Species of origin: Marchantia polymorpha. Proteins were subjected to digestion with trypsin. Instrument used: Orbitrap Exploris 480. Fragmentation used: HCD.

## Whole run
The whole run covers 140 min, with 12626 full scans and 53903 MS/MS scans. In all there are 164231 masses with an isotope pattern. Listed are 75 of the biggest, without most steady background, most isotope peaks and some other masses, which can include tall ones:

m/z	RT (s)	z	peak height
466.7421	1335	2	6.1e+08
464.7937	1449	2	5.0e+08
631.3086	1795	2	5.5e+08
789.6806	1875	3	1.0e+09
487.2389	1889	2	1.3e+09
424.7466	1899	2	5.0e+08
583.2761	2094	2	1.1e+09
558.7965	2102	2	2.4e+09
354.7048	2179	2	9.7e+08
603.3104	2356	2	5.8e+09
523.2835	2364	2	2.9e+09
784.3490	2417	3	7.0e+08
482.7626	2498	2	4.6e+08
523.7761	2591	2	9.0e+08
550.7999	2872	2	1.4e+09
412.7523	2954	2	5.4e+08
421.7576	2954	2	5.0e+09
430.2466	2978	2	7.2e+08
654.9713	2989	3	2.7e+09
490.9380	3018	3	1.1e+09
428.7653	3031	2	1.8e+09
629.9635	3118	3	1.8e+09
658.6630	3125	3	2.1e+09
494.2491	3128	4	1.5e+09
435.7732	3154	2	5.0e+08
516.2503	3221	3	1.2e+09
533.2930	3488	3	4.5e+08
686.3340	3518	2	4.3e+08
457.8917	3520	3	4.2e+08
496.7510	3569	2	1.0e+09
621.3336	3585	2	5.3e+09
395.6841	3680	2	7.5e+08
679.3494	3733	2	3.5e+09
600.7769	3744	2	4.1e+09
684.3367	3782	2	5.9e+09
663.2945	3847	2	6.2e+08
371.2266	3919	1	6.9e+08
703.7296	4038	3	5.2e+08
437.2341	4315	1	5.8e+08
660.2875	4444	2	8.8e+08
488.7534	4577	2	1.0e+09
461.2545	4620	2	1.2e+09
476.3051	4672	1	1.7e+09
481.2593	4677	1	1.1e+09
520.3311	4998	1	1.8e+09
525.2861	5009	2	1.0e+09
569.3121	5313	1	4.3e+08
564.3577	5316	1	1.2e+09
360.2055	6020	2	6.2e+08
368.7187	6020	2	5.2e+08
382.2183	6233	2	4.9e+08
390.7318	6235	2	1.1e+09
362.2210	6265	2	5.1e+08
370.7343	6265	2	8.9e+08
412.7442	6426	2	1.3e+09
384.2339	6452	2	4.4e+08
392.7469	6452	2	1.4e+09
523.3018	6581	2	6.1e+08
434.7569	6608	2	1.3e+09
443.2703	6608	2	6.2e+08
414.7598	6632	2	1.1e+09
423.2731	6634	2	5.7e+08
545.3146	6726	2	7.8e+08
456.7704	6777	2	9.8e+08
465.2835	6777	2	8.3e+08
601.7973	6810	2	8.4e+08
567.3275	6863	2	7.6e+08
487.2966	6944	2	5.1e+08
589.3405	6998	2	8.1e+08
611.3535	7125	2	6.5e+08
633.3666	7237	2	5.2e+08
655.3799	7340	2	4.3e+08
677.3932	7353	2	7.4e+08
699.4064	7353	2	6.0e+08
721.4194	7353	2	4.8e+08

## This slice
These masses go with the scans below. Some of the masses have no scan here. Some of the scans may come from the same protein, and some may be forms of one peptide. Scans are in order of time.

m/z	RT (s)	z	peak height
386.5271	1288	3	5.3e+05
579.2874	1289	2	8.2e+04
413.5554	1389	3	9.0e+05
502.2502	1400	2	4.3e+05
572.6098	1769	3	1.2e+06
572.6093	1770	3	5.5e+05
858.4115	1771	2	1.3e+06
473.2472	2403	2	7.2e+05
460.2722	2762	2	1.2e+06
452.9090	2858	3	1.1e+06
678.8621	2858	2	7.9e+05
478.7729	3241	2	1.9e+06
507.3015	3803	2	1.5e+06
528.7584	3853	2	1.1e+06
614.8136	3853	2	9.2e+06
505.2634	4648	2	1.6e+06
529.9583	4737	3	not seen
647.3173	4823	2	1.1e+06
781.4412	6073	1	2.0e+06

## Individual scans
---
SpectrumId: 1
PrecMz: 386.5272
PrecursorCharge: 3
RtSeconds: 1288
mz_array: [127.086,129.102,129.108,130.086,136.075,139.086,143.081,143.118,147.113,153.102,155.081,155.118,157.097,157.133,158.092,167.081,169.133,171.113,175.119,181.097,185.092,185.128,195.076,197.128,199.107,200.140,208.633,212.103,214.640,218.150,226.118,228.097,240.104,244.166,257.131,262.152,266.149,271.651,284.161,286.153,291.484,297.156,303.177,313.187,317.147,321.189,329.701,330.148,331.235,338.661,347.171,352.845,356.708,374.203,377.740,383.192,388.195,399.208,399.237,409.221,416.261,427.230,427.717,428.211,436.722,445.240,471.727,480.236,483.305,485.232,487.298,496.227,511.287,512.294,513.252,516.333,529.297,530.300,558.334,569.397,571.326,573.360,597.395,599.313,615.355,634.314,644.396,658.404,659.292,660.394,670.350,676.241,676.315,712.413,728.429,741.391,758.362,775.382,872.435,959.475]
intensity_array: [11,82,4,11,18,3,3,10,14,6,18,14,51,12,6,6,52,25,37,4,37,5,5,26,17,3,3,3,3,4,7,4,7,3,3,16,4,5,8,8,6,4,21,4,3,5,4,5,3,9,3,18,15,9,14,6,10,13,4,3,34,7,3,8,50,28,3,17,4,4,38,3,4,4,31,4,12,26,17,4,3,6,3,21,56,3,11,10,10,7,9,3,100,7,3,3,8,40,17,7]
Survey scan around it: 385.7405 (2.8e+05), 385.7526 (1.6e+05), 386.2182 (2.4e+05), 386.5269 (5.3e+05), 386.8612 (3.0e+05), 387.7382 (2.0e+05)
Leading candidate: TPSPVYNHSR
Match probability: 99%
From: PUM-HD domain-containing protein (Mp_7g16700, A0AAF6C0G2)
Ions assigned: Imm-Y at 136.075, y1-NH3+ at 158.092, a2+ at 171.113, y1+ at 175.119, b2-H2O+ at 181.097, b2+ at 199.107, y4++ at 257.131, y2+ at 262.152, internal SPV-H2O at 266.149, internal SPV at 284.161, y7+++ at 291.484, y5-NH3++ at 330.148, y5++ at 338.661, y9+++ at 352.845, b4+ at 383.192, y6++ at 388.195, y3+ at 399.208, y7-H2O++ at 427.717, y7-NH3++ at 428.211, y7++ at 436.722, y8-NH3++ at 471.727, y8++ at 480.236, y4-NH3+ at 496.227, y4+ at 513.252, y5-NH3+ at 659.292, y5+ at 676.315, y6-NH3+ at 758.362, y6+ at 775.382, y7+ at 872.435, y8+ at 959.475
Likely also present: KSSAAPGAALQR (3+, m/z 386.22): y2+ at 303.177, b4+ at 374.203, y3+ at 416.261, b5+ at 445.240, y4+ at 487.298, y5+ at 558.334, b7+ at 599.313, y6+ at 615.355, b8+ at 670.350, y7+ at 712.413, b9+ at 741.391

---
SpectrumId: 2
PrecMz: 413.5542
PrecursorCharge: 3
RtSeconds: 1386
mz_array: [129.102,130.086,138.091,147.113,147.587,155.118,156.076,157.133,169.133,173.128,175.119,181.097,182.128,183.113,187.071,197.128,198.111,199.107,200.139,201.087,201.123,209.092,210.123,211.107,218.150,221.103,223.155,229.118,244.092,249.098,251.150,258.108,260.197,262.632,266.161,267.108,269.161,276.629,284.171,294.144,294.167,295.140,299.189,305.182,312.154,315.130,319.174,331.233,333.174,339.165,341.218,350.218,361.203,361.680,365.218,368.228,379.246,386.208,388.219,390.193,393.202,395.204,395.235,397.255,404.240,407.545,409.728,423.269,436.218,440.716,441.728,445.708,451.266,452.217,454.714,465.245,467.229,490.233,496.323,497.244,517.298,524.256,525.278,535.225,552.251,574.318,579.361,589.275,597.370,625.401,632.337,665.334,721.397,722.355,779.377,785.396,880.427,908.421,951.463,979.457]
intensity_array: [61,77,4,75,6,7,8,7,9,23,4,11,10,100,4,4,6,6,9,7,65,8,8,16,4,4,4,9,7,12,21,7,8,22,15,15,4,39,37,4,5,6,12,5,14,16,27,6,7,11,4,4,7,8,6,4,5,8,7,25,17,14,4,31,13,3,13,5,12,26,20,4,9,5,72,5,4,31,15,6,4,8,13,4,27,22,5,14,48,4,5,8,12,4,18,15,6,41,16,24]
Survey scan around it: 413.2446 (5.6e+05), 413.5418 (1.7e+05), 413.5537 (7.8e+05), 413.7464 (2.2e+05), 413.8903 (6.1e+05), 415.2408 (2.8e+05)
Leading candidate: HREEIGGEAIK
Match probability: 99%
From: threonine--tRNA ligase (Mp_1g23020, A0AAF6ATB1)
Ions assigned: y1-H2O+ at 129.102, y1-NH3+ at 130.086, y1+ at 147.113, b2++ at 147.587, internal GGE at 244.092, internal GEA at 258.108, y2+ at 260.197, b4++ at 276.629, b2+ at 294.167, internal GGEA at 315.130, y3+ at 331.233, b5++ at 333.174, b6++ at 361.680, b7++ at 390.193, b8-H2O++ at 445.708, b8++ at 454.714, b9++ at 490.233, y5+ at 517.298, a4+ at 524.256, b4-NH3+ at 535.225, b4+ at 552.251, y6+ at 574.318, b5+ at 665.334, b6+ at 722.355, b7+ at 779.377, a8+ at 880.427, b8+ at 908.421, a9+ at 951.463, b9+ at 979.457
Likely also present: QVEPPVHM[Oxidation]SAK (3+, m/z 413.54): y2+ at 218.150, y3+ at 305.182, y4+ at 452.217, y5+ at 589.275, y7+ at 785.396

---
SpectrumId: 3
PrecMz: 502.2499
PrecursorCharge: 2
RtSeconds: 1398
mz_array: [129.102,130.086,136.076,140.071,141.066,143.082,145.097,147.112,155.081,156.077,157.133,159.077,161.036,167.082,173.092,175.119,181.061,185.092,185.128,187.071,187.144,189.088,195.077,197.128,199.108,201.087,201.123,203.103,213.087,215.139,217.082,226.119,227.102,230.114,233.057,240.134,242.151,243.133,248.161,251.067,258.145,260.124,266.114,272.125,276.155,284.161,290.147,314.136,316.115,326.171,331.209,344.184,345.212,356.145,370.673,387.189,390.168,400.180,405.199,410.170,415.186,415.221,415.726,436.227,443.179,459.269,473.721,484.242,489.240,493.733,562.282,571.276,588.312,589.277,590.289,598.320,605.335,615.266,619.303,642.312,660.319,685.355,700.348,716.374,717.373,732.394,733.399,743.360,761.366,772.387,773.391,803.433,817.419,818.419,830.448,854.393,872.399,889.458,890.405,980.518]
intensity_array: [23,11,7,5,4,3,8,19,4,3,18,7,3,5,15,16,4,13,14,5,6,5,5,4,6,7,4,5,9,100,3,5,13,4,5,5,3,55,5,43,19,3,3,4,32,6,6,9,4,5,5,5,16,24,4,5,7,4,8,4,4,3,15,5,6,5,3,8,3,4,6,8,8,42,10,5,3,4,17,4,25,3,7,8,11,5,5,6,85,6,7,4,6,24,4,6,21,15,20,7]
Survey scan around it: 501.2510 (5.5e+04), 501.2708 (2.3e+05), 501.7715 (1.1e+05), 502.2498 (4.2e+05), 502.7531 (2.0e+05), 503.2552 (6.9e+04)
Leading candidate: LETASPEEK
Match probability: 99%
From: PUM-HD domain-containing protein (Mp_7g16700, A0AAF6C0G2)
Ions assigned: y1-H2O+ at 129.102, y1-NH3+ at 130.086, internal AS-H2O at 141.066, internal TA-CO at 145.097, y1+ at 147.112, internal TA-H2O at 155.081, internal AS at 159.077, internal SP-H2O at 167.082, internal TA at 173.092, internal SP at 185.092, internal PE-CO at 199.108, a2+ at 215.139, internal PE at 227.102, b2+ at 243.133, y2-H2O+ at 258.145, internal TAS at 260.124, y2+ at 276.155, internal SPE at 314.136, b3-H2O+ at 326.171, b3+ at 344.184, internal PEE at 356.145, y3-H2O+ at 387.189, y3+ at 405.199, b4+ at 415.221, internal SPEE at 443.179, b5-H2O+ at 484.242, precursor-NH3++ at 493.733, y5-H2O+ at 571.276, y5+ at 589.277, y6-H2O+ at 642.312, y6+ at 660.319, y7-H2O+ at 743.360, y7+ at 761.366, y8-H2O+ at 872.399, y8+ at 890.405

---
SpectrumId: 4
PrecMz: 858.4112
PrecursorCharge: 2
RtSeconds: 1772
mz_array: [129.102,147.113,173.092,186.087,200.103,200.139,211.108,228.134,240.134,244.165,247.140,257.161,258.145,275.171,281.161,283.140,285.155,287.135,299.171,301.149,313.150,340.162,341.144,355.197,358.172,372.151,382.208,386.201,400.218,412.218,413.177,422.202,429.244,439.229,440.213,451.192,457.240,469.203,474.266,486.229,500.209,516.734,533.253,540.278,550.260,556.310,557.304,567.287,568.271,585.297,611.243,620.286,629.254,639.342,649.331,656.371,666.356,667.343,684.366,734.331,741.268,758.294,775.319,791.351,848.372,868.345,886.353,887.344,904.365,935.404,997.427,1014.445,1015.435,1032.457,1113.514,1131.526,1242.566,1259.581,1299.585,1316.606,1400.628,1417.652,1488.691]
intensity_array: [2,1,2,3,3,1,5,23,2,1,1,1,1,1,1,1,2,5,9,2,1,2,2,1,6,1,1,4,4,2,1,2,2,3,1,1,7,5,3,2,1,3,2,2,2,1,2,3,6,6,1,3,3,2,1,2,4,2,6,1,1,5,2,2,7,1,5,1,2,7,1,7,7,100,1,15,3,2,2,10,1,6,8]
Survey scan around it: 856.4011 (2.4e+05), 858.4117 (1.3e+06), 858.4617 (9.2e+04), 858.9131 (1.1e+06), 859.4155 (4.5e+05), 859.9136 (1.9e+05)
Leading candidate: VQATGQVPSGGNSEEQK
Match probability: 99%
From: threonine--tRNA ligase (Mp_1g23020, A0AAF6ATB1)
Ions assigned: y1-H2O+ at 129.102, y1+ at 147.113, internal AT at 173.092, internal GQ at 186.087, internal QA at 200.103, a2+ at 200.139, b2-NH3+ at 211.108, b2+ at 228.134, y2-H2O+ at 257.161, y2-NH3+ at 258.145, y2+ at 275.171, b3-H2O+ at 281.161, internal QAT-H2O at 283.140, internal GQV at 285.155, internal TGQ at 287.135, b3+ at 299.171, internal QAT at 301.149, internal QATG at 358.172, b4-H2O+ at 382.208, y3-H2O+ at 386.201, b4+ at 400.218, internal QVPS at 412.218, internal PSGGN at 413.177, a5+ at 429.244, b5-H2O+ at 439.229, b5-NH3+ at 440.213, b5+ at 457.240, internal PSGGNS at 500.209, y10++ at 516.734, y4+ at 533.253, a6+ at 557.304, b6-H2O+ at 567.287, b6-NH3+ at 568.271, b6+ at 585.297, y5+ at 620.286, a7+ at 656.371, b7-H2O+ at 666.356, b7-NH3+ at 667.343, b7+ at 684.366, y6+ at 734.331, y7+ at 791.351, y8+ at 848.372, y9+ at 935.404, y10-H2O+ at 1014.445, y10-NH3+ at 1015.435, y10+ at 1032.457, y11-H2O+ at 1113.514, y11+ at 1131.526, y12-NH3+ at 1242.566, y12+ at 1259.581, y13-NH3+ at 1299.585, y13+ at 1316.606, y14-NH3+ at 1400.628, y14+ at 1417.652, y15+ at 1488.691

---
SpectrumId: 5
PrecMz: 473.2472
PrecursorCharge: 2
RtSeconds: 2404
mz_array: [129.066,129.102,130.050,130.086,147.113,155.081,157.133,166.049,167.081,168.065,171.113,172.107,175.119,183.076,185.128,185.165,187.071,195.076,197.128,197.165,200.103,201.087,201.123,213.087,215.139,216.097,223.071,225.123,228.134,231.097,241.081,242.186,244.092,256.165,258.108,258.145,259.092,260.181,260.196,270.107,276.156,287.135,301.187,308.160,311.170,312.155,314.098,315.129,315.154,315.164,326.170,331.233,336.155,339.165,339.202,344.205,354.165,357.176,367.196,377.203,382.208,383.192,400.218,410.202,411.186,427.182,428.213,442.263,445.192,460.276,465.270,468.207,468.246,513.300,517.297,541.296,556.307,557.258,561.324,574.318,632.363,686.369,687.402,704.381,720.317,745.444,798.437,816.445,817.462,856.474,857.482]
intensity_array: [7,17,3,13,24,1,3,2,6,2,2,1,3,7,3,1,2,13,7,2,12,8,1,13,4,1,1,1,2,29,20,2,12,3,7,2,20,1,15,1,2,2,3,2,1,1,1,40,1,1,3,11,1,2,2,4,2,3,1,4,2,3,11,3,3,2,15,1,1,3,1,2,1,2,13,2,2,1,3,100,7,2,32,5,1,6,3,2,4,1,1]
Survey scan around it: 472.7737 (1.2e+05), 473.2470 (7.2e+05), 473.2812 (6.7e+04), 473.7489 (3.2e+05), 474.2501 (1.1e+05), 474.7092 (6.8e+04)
Compared with scan 2, the neutral mass is about 293.16 Da lighter. The peaks in common include that scan's y1+, y2+, y3+, y5+ and y6+. Shifted by that mass: that scan's b4+ to 259.092 (b2+ here).
Leading candidate: EEIGGEAIK
Match probability: 99%
From: threonine--tRNA ligase (Mp_1g23020, A0AAF6ATB1)
Ions assigned: y1-H2O+ at 129.102, y1-NH3+ at 130.086, y1+ at 147.113, internal AI-CO at 157.133, internal IG at 171.113, internal EA-H2O at 183.076, internal AI at 185.128, internal GE at 187.071, internal EA at 201.087, internal IGG at 228.134, a2+ at 231.097, b2-H2O+ at 241.081, y2-H2O+ at 242.186, internal GGE at 244.092, internal GEA at 258.108, b2+ at 259.092, y2+ at 260.196, internal GGEA at 315.129, y3+ at 331.233, y7++ at 344.205, b3-H2O+ at 354.165, internal EIGG at 357.176, b4-H2O+ at 411.186, y4-H2O+ at 442.263, y4+ at 460.276, b5-H2O+ at 468.207, y5+ at 517.297, y6-H2O+ at 556.307, y6+ at 574.318, y7+ at 687.402, y8-H2O+ at 798.437, y8+ at 816.445

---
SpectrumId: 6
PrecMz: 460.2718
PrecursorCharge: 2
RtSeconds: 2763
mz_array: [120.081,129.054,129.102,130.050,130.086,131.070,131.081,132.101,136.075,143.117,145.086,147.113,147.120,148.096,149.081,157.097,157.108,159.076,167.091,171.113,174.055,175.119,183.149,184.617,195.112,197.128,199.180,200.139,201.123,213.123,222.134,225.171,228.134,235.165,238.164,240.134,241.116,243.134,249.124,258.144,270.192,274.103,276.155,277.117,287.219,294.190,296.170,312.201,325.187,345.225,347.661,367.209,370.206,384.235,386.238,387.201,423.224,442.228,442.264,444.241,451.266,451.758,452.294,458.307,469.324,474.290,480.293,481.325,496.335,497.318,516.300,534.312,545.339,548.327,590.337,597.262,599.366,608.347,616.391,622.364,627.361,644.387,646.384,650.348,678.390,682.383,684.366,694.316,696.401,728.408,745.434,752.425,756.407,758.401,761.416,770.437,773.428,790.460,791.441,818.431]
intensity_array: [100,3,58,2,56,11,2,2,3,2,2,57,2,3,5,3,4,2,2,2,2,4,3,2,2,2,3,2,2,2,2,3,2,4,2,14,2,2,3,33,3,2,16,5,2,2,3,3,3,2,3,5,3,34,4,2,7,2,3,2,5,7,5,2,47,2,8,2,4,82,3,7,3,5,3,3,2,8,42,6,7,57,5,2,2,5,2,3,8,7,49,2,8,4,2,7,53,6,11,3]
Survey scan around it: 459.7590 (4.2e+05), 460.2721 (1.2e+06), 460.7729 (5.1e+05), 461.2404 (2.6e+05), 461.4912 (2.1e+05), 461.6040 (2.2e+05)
Leading candidate: RINIFEK
Match probability: 99%
From: threonine--tRNA ligase (Mp_1g23020, A0AAF6ATB1)
Ions assigned: Imm-F at 120.081, y1-H2O+ at 129.102, y1-NH3+ at 130.086, y1+ at 147.113, internal IN-CO at 200.139, internal IN at 228.134, internal FE-CO at 249.124, y2-H2O+ at 258.144, b2+ at 270.192, y2+ at 276.155, internal FE at 277.117, b3-NH3+ at 367.209, b3+ at 384.235, y3+ at 423.224, precursor-H2O++ at 451.266, precursor-NH3++ at 451.758, a4+ at 469.324, b4-NH3+ at 480.293, b4+ at 497.318, a5+ at 616.391, b5-NH3+ at 627.361, b5+ at 644.387, y5+ at 650.348, a6+ at 745.434, b6-NH3+ at 756.407, b6+ at 773.428

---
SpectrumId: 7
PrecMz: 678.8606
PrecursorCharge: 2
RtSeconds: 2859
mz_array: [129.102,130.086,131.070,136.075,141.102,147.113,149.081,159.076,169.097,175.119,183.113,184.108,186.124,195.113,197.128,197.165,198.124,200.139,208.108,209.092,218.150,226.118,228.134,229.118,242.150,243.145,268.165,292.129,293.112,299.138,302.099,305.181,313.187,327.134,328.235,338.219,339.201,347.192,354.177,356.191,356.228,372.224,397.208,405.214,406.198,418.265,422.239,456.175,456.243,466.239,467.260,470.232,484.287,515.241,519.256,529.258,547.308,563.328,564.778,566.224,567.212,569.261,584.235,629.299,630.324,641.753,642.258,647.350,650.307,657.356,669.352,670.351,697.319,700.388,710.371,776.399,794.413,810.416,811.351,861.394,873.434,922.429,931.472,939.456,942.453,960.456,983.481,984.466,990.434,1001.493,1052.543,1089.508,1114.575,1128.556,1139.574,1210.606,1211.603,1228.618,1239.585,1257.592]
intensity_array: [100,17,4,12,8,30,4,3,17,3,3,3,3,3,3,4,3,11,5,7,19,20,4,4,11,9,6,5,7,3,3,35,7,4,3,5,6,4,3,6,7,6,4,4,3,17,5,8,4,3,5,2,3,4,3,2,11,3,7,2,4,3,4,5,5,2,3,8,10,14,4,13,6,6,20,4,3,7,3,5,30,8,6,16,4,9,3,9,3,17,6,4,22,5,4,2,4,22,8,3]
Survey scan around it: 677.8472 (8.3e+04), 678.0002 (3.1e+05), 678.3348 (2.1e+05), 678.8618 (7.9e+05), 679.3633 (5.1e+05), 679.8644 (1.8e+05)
Leading candidate: KNLQYYEISAK
Match probability: 99%
From: GTP-binding nuclear protein (MARPO_0055s0058, A0A2R6WVA3)
Ions assigned: y1-H2O+ at 129.102, y1-NH3+ at 130.086, Imm-Y at 136.075, y1+ at 147.113, internal SA at 159.076, y2-H2O+ at 200.139, y2+ at 218.150, b2-NH3+ at 226.118, internal NL at 228.134, internal LQ at 242.150, b2+ at 243.145, internal QY at 292.129, internal YE at 293.112, internal YY-CO at 299.138, y3+ at 305.181, internal YY at 327.134, a3+ at 328.235, b3-H2O+ at 338.219, b3-NH3+ at 339.201, internal NLQ at 356.191, b3+ at 356.228, internal LQY at 405.214, internal YEI at 406.198, y4+ at 418.265, internal YYE at 456.175, b4-NH3+ at 467.260, b7++ at 470.232, b4+ at 484.287, internal NLQY at 519.256, y5+ at 547.308, internal YYEI at 569.261, internal QYYE at 584.235, b5-NH3+ at 630.324, b5+ at 647.350, precursor-NH3++ at 670.351, y6+ at 710.371, b6+ at 810.416, y7+ at 873.434, b7-NH3+ at 922.429, b7+ at 939.456, y8-H2O+ at 983.481, y8-NH3+ at 984.466, y8+ at 1001.493, b8+ at 1052.543, y9+ at 1114.575, b9+ at 1139.574, b10+ at 1210.606, y10-NH3+ at 1211.603, y10+ at 1228.618

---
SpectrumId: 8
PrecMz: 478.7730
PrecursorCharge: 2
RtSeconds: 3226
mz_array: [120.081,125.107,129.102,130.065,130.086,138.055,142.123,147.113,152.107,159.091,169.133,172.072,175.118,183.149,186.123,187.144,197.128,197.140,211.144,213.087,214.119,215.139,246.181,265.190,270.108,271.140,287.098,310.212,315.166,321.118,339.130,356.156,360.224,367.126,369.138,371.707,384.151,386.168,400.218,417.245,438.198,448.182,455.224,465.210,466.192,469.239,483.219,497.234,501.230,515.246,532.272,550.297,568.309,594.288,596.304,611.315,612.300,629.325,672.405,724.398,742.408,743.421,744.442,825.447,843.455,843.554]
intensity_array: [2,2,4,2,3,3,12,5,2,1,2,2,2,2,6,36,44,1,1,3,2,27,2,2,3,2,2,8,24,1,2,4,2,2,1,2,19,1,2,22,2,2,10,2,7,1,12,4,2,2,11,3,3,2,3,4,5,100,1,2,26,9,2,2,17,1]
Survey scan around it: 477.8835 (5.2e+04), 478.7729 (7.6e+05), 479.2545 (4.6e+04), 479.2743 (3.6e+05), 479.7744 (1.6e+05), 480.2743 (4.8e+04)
Leading candidate: ITLPDGNVK
Match probability: 99%
From: threonine--tRNA ligase (Mp_1g23020, A0AAF6ATB1)
Ions assigned: y1-H2O+ at 129.102, y1-NH3+ at 130.086, y1+ at 147.113, internal GN at 172.072, internal LP-CO at 183.149, internal NV-CO at 186.123, a2+ at 187.144, b2-H2O+ at 197.128, internal LP at 211.144, internal PD at 213.087, internal NV at 214.119, b2+ at 215.139, y2+ at 246.181, internal PDG at 270.108, internal GNV at 271.140, internal DGN at 287.098, b3-H2O+ at 310.212, y6++ at 315.166, y3+ at 360.224, y7++ at 371.707, internal PDGN at 384.151, internal DGNV at 386.168, y4-NH3+ at 400.218, y4+ at 417.245, internal PDGNV at 483.219, y5-NH3+ at 515.246, y5+ at 532.272, y6-H2O+ at 611.315, y6-NH3+ at 612.300, y6+ at 629.325, y7-H2O+ at 724.398, y7+ at 742.408, y8-H2O+ at 825.447, y8+ at 843.455

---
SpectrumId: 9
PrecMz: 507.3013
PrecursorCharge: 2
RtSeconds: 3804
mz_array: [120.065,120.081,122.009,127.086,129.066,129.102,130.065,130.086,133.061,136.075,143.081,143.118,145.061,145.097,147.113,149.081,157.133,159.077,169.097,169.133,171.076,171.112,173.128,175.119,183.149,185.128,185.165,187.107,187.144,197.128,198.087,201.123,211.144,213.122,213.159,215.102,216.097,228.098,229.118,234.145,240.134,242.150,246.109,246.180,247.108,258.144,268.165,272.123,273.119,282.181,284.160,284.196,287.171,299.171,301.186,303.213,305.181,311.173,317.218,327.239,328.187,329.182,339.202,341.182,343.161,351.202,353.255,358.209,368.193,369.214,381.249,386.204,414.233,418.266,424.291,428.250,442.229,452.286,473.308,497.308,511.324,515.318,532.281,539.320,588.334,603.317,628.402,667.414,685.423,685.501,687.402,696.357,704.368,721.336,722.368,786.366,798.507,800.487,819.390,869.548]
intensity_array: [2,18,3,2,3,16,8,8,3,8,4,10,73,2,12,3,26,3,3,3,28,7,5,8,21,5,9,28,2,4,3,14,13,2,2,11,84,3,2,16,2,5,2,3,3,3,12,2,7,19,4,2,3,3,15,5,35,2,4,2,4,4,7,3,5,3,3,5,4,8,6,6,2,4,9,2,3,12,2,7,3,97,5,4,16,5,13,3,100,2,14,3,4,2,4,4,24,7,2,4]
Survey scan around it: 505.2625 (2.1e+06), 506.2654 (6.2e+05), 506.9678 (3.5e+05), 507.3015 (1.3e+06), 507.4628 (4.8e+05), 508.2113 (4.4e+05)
Leading candidate: SGAIGLPIASK
Match probability: 99%
From: PUM-HD domain-containing protein (Mp_7g16700, A0AAF6C0G2)
Ions assigned: internal GA at 129.066, y1-H2O+ at 129.102, y1-NH3+ at 130.086, internal IG-CO at 143.118, b2+ at 145.061, y1+ at 147.113, internal AI-CO at 157.133, internal AS at 159.077, internal IG at 171.112, internal LP-CO at 183.149, internal AI at 185.128, b3-H2O+ at 198.087, internal LP at 211.144, b3+ at 216.097, y2+ at 234.145, internal GAI at 242.150, internal GLP at 268.165, internal PIA at 282.181, internal IGL at 284.196, y3-H2O+ at 287.171, internal GAIG at 299.171, a4+ at 301.186, y3+ at 305.181, b4-H2O+ at 311.173, b4+ at 329.182, a5+ at 358.209, b5-H2O+ at 368.193, internal PIAS at 369.214, internal IGLP at 381.249, b5+ at 386.204, y4+ at 418.266, y5-H2O+ at 497.308, y5+ at 515.318, y6+ at 628.402, y7-H2O+ at 667.414, y7+ at 685.423, y8+ at 798.507, y9+ at 869.548

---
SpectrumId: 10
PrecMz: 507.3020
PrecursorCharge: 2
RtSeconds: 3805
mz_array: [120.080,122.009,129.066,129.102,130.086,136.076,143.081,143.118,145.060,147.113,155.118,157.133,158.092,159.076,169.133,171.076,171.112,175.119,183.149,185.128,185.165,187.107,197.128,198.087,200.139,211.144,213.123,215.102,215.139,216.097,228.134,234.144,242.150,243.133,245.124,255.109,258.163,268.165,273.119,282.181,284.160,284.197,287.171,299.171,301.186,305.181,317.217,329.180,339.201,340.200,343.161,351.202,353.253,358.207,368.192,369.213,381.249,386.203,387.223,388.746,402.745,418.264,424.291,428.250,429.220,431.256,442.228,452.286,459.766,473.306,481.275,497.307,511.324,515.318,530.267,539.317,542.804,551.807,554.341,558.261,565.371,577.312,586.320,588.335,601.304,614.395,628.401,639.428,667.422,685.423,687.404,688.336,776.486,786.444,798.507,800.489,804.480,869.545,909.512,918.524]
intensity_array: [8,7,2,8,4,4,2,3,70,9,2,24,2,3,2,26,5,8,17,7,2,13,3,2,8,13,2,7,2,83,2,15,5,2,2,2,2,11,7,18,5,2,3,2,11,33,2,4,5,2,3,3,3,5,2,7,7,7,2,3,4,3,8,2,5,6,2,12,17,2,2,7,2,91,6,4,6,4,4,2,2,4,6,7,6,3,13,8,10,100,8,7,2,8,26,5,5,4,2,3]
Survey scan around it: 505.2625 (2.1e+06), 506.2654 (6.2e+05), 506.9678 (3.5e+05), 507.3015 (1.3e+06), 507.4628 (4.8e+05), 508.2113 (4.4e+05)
The same precursor as scan 9 and at about the same time. The peaks in common include that scan's y2+, y3+, y4+, y5+, y6+, y7+, y8+ and y9+.
Leading candidate: SGAIGLPIASK
Match probability: 99%
From: PUM-HD domain-containing protein (Mp_7g16700, A0AAF6C0G2)
Ions assigned: internal GA at 129.066, y1-H2O+ at 129.102, y1-NH3+ at 130.086, internal IG-CO at 143.118, b2+ at 145.060, y1+ at 147.113, internal AI-CO at 157.133, internal AS at 159.076, internal IG at 171.112, internal LP-CO at 183.149, internal AI at 185.128, b3-H2O+ at 198.087, internal LP at 211.144, b3+ at 216.097, y2+ at 234.144, internal GAI at 242.150, y5++ at 258.163, internal GLP at 268.165, internal PIA at 282.181, internal IGL at 284.197, y3-H2O+ at 287.171, internal GAIG at 299.171, a4+ at 301.186, y3+ at 305.181, b4+ at 329.180, a5+ at 358.207, b5-H2O+ at 368.192, internal PIAS at 369.213, internal IGLP at 381.249, b5+ at 386.203, y4+ at 418.264, b6-H2O+ at 481.275, y5-H2O+ at 497.307, y5+ at 515.318, y6+ at 628.401, y7+ at 685.423, y8+ at 798.507, y9+ at 869.545

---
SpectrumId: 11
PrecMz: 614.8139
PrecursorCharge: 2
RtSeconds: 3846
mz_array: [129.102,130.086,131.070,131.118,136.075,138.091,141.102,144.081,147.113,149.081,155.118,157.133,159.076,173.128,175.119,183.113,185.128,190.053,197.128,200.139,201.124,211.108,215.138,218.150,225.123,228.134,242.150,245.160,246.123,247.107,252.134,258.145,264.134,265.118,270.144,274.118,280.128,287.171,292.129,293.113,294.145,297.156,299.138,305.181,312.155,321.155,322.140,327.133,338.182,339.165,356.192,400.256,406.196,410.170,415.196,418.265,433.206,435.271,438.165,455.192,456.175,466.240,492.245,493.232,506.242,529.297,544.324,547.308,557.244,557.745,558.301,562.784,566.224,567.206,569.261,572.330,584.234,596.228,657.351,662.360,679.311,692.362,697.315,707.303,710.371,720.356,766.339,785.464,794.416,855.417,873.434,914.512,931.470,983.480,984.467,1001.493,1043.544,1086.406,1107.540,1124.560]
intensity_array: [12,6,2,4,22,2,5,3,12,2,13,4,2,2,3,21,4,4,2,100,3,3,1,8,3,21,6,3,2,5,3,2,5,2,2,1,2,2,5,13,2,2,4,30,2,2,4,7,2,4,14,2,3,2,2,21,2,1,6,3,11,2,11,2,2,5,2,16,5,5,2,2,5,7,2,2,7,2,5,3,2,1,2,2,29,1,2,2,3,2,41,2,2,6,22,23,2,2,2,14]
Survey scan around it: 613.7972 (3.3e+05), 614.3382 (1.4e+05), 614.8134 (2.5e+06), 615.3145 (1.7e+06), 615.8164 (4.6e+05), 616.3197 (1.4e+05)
Compared with scan 7, this peptide measures about 128.09 Da lighter. Shared peaks include that scan's y1+, y2+, y3+, y4+, y5+, y6+, y7+ and y8+. Moved by the same mass: scan 7's b3+ to 228.134 (b2+ here), b4+ to 356.192 (b3+ here).
Leading candidate: NLQYYEISAK
Match probability: 99%
From: GTP-binding nuclear protein (MARPO_0055s0058, A0A2R6WVA3)
Ions assigned: y1-H2O+ at 129.102, y1-NH3+ at 130.086, Imm-Y at 136.075, y1+ at 147.113, internal SA at 159.076, a2+ at 200.139, y2-NH3+ at 201.124, b2-NH3+ at 211.108, y2+ at 218.150, b2+ at 228.134, internal LQ at 242.150, internal QY-CO at 264.134, internal YE-CO at 265.118, y3-H2O+ at 287.171, internal QY at 292.129, internal YE at 293.113, internal YY-CO at 299.138, y3+ at 305.181, internal YY at 327.133, b3-H2O+ at 338.182, b3-NH3+ at 339.165, b3+ at 356.192, y4-H2O+ at 400.256, internal YEI at 406.196, y4+ at 418.265, internal YYE-H2O at 438.165, internal QYY at 455.192, internal YYE at 456.175, y8-H2O++ at 492.245, internal YEIS at 493.232, y5-H2O+ at 529.297, y5+ at 547.308, internal YYEI at 569.261, internal QYYE at 584.234, y6-H2O+ at 692.362, y6+ at 710.371, y7-H2O+ at 855.417, y7+ at 873.434, y8-H2O+ at 983.480, y8-NH3+ at 984.467, y8+ at 1001.493

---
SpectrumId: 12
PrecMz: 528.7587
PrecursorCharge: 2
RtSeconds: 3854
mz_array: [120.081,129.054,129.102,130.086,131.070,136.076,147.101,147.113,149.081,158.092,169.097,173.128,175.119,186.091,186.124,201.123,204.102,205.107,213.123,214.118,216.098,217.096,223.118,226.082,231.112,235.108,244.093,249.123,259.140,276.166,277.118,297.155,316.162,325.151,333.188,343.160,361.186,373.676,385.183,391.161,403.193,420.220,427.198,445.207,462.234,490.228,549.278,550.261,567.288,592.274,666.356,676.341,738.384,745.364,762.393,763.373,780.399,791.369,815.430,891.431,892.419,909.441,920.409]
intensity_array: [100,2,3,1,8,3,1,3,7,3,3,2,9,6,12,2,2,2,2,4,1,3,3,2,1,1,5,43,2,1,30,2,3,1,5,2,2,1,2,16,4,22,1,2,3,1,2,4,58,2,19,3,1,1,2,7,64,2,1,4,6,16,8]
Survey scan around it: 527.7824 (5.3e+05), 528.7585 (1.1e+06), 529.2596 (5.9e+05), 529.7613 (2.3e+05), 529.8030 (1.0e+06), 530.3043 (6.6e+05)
Leading candidate: FENVFSGTR
Match probability: 99%
From: PUM-HD domain-containing protein (Mp_7g16700, A0AAF6C0G2)
Ions assigned: Imm-F at 120.081, y1-NH3+ at 158.092, y1+ at 175.119, internal NV-CO at 186.124, internal NV at 214.118, internal EN-CO at 216.098, internal FS-H2O at 217.096, internal EN-H2O at 226.082, internal FS at 235.108, internal EN at 244.093, a2+ at 249.123, y2-NH3+ at 259.140, y2+ at 276.166, b2+ at 277.118, y3-NH3+ at 316.162, internal ENV-H2O at 325.151, y3+ at 333.188, internal ENV at 343.160, internal NVF at 361.186, b3+ at 391.161, y4-NH3+ at 403.193, y4+ at 420.220, a4+ at 462.234, b4+ at 490.228, y5-H2O+ at 549.278, y5-NH3+ at 550.261, y5+ at 567.288, y6+ at 666.356, y7-H2O+ at 762.393, y7-NH3+ at 763.373, y7+ at 780.399, y8-H2O+ at 891.431, y8-NH3+ at 892.419, y8+ at 909.441

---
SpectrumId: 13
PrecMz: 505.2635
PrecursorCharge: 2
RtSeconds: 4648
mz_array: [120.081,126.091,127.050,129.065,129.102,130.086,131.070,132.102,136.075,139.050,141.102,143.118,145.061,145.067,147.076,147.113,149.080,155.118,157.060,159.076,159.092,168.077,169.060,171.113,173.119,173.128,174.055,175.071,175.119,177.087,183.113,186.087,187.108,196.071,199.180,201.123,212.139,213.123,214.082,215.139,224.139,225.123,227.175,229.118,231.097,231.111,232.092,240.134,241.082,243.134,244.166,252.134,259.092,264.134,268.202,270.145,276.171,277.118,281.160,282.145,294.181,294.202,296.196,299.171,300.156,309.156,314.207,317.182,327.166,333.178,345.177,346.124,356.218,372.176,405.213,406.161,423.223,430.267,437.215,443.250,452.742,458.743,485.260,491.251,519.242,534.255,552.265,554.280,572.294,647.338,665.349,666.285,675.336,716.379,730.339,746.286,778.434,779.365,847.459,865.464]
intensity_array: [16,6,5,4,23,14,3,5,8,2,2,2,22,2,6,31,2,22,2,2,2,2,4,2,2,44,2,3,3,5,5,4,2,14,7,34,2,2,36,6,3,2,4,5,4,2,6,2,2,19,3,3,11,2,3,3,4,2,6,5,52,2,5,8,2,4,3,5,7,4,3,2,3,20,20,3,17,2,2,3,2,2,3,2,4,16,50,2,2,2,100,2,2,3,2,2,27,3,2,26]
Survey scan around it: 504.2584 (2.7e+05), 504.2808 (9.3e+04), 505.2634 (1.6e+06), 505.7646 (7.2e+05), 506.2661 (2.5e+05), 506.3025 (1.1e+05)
Leading candidate: GSSLLEEFK
Match probability: 99%
From: PUM-HD domain-containing protein (Mp_7g16700, A0AAF6C0G2)
Ions assigned: Imm-F at 120.081, b2-H2O+ at 127.050, y1-H2O+ at 129.102, y1-NH3+ at 130.086, b2+ at 145.061, internal SS-CO at 147.076, y1+ at 147.113, internal SS-H2O at 157.060, internal SL-CO at 173.128, internal SS at 175.071, internal SL-H2O at 183.113, internal LL-CO at 199.180, internal SL at 201.123, b3-H2O+ at 214.082, internal LE-CO at 215.139, internal LE-H2O at 225.123, internal LL at 227.175, internal EE-CO at 231.097, b3+ at 232.092, internal EE-H2O at 241.082, internal LE at 243.134, internal EE at 259.092, y2-H2O+ at 276.171, internal EF at 277.118, y2+ at 294.181, internal SLL-H2O at 296.196, internal SLL at 314.207, a4+ at 317.182, b4-H2O+ at 327.166, y5++ at 333.178, b4+ at 345.177, internal LLE at 356.218, internal LEE at 372.176, y3-H2O+ at 405.213, internal EEF at 406.161, y3+ at 423.223, internal SLLE at 443.250, internal LLEE at 485.260, internal LEEF at 519.242, y4-H2O+ at 534.255, y4+ at 552.265, y5-H2O+ at 647.338, y5+ at 665.349, y6+ at 778.434, y7-H2O+ at 847.459, y7+ at 865.464

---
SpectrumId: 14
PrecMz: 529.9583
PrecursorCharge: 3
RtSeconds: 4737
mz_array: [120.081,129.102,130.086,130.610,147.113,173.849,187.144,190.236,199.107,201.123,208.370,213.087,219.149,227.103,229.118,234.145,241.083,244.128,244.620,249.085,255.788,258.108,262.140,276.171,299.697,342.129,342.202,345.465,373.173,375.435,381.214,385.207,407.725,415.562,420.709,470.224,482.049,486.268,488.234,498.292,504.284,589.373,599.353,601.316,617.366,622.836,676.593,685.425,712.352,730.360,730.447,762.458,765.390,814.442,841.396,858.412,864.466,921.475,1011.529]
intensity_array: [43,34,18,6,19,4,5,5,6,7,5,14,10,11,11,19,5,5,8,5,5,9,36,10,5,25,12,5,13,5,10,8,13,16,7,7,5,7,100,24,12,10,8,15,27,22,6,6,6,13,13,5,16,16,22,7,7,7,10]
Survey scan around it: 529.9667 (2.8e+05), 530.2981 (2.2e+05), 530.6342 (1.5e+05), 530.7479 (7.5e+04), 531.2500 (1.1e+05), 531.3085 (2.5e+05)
Leading candidate: FKVEIIQELPEDK
Match probability: 99%
From: threonine--tRNA ligase (Mp_1g23020, A0AAF6ATB1)
Ions assigned: Imm-F at 120.081, y1-H2O+ at 129.102, y1-NH3+ at 130.086, y1+ at 147.113, internal PE-CO at 199.107, internal VE-CO at 201.123, internal PE at 227.103, internal VE at 229.118, y2-H2O+ at 244.128, y4++ at 244.620, internal QE at 258.108, y2+ at 262.140, b2+ at 276.171, internal PED at 342.129, internal VEI at 342.202, y3-H2O+ at 373.173, y7-H2O++ at 420.709, y4-H2O+ at 470.224, b4-H2O+ at 486.268, y4+ at 488.234, b4+ at 504.284, a5+ at 589.373, b10++ at 599.353, y5+ at 601.316, b5+ at 617.366, y6-H2O+ at 712.352, y6+ at 730.360, b6+ at 730.447, y7-NH3+ at 841.396, y7+ at 858.412

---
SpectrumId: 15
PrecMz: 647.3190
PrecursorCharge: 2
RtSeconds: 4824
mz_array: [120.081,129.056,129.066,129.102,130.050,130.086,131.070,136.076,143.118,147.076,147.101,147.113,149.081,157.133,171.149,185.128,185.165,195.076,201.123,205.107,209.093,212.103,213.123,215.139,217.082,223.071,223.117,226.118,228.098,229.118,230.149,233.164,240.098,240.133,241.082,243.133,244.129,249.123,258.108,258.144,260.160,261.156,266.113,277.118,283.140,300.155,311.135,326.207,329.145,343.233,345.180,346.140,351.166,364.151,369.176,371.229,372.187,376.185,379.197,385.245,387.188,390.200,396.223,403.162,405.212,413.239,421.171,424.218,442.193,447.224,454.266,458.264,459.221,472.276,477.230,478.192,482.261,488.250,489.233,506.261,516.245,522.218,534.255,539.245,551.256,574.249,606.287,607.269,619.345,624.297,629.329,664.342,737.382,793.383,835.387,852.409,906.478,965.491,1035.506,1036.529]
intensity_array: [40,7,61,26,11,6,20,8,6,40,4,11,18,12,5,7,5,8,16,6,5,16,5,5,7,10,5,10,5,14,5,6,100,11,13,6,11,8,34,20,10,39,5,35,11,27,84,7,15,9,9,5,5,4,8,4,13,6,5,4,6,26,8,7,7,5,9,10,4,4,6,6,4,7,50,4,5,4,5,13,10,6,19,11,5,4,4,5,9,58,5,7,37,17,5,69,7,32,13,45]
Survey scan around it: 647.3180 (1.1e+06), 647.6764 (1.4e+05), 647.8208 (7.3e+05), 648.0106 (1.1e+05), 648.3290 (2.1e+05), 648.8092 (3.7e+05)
Leading candidate: EQALDIFSENK
Match probability: 99%
From: threonine--tRNA ligase (Mp_1g23020, A0AAF6ATB1)
Ions assigned: Imm-F at 120.081, y1-H2O+ at 129.102, y1-NH3+ at 130.086, y1+ at 147.113, internal AL-CO at 157.133, internal AL at 185.128, internal LD-CO at 201.123, internal SE at 217.082, internal LD at 229.118, b2-H2O+ at 240.098, b2-NH3+ at 241.082, y2-NH3+ at 244.129, b2+ at 258.108, y2+ at 261.156, internal ALD at 300.155, b3-H2O+ at 311.135, b3+ at 329.145, internal FSE-H2O at 346.140, internal FSE at 364.151, y3-H2O+ at 372.187, internal DIF at 376.185, y3+ at 390.200, internal ALDI at 413.239, b4-H2O+ at 424.218, y4-H2O+ at 459.221, y4+ at 477.230, internal FSEN at 478.192, b5-H2O+ at 539.245, y5-H2O+ at 606.287, y5-NH3+ at 607.269, y5+ at 624.297, y6+ at 737.382, y7-NH3+ at 835.387, y7+ at 852.409, y8+ at 965.491, y9+ at 1036.529

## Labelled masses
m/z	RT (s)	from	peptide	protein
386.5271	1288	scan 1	TPSPVYNHSR	PUM-HD domain-containing protein (A0AAF6C0G2)
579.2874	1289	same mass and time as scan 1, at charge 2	TPSPVYNHSR	PUM-HD domain-containing protein (A0AAF6C0G2)
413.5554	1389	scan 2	HREEIGGEAIK	threonine--tRNA ligase (A0AAF6ATB1)
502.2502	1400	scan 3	LETASPEEK	PUM-HD domain-containing protein (A0AAF6C0G2)
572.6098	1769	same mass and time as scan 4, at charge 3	VQATGQVPSGGNSEEQK	threonine--tRNA ligase (A0AAF6ATB1)
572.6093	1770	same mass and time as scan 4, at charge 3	VQATGQVPSGGNSEEQK	threonine--tRNA ligase (A0AAF6ATB1)
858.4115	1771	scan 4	VQATGQVPSGGNSEEQK	threonine--tRNA ligase (A0AAF6ATB1)
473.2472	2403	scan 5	EEIGGEAIK	threonine--tRNA ligase (A0AAF6ATB1)
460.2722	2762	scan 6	RINIFEK	threonine--tRNA ligase (A0AAF6ATB1)
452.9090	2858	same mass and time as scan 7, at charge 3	KNLQYYEISAK	GTP-binding nuclear protein (A0A2R6WVA3)
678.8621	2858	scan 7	KNLQYYEISAK	GTP-binding nuclear protein (A0A2R6WVA3)
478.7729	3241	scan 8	ITLPDGNVK	threonine--tRNA ligase (A0AAF6ATB1)
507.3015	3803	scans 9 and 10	SGAIGLPIASK	PUM-HD domain-containing protein (A0AAF6C0G2)
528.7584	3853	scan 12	FENVFSGTR	PUM-HD domain-containing protein (A0AAF6C0G2)
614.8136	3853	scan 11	NLQYYEISAK	GTP-binding nuclear protein (A0A2R6WVA3)
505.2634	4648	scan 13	GSSLLEEFK	PUM-HD domain-containing protein (A0AAF6C0G2)
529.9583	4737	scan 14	FKVEIIQELPEDK	threonine--tRNA ligase (A0AAF6ATB1)
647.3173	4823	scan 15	EQALDIFSENK	threonine--tRNA ligase (A0AAF6ATB1)
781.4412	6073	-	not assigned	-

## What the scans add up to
- Scans 1, 3, 9, 10, 12 and 13: 5 peptides of PUM-HD domain-containing protein (Mp_7g16700, A0AAF6C0G2). These scans cover residues 60-68, 255-264, 674-684, 768-776 and 809-817 of its 1127 residues.
- Scans 2, 4, 5, 6, 8, 14 and 15: 7 peptides of threonine--tRNA ligase (Mp_1g23020, A0AAF6ATB1). These scans cover residues 43-59, 65-71, 79-98 and 231-254 of its 722 residues.
- Scans 7 and 11: 2 peptides of GTP-binding nuclear protein (MARPO_0055s0058, A0A2R6WVA3). These scans cover residues 146-156 of its 223 residues.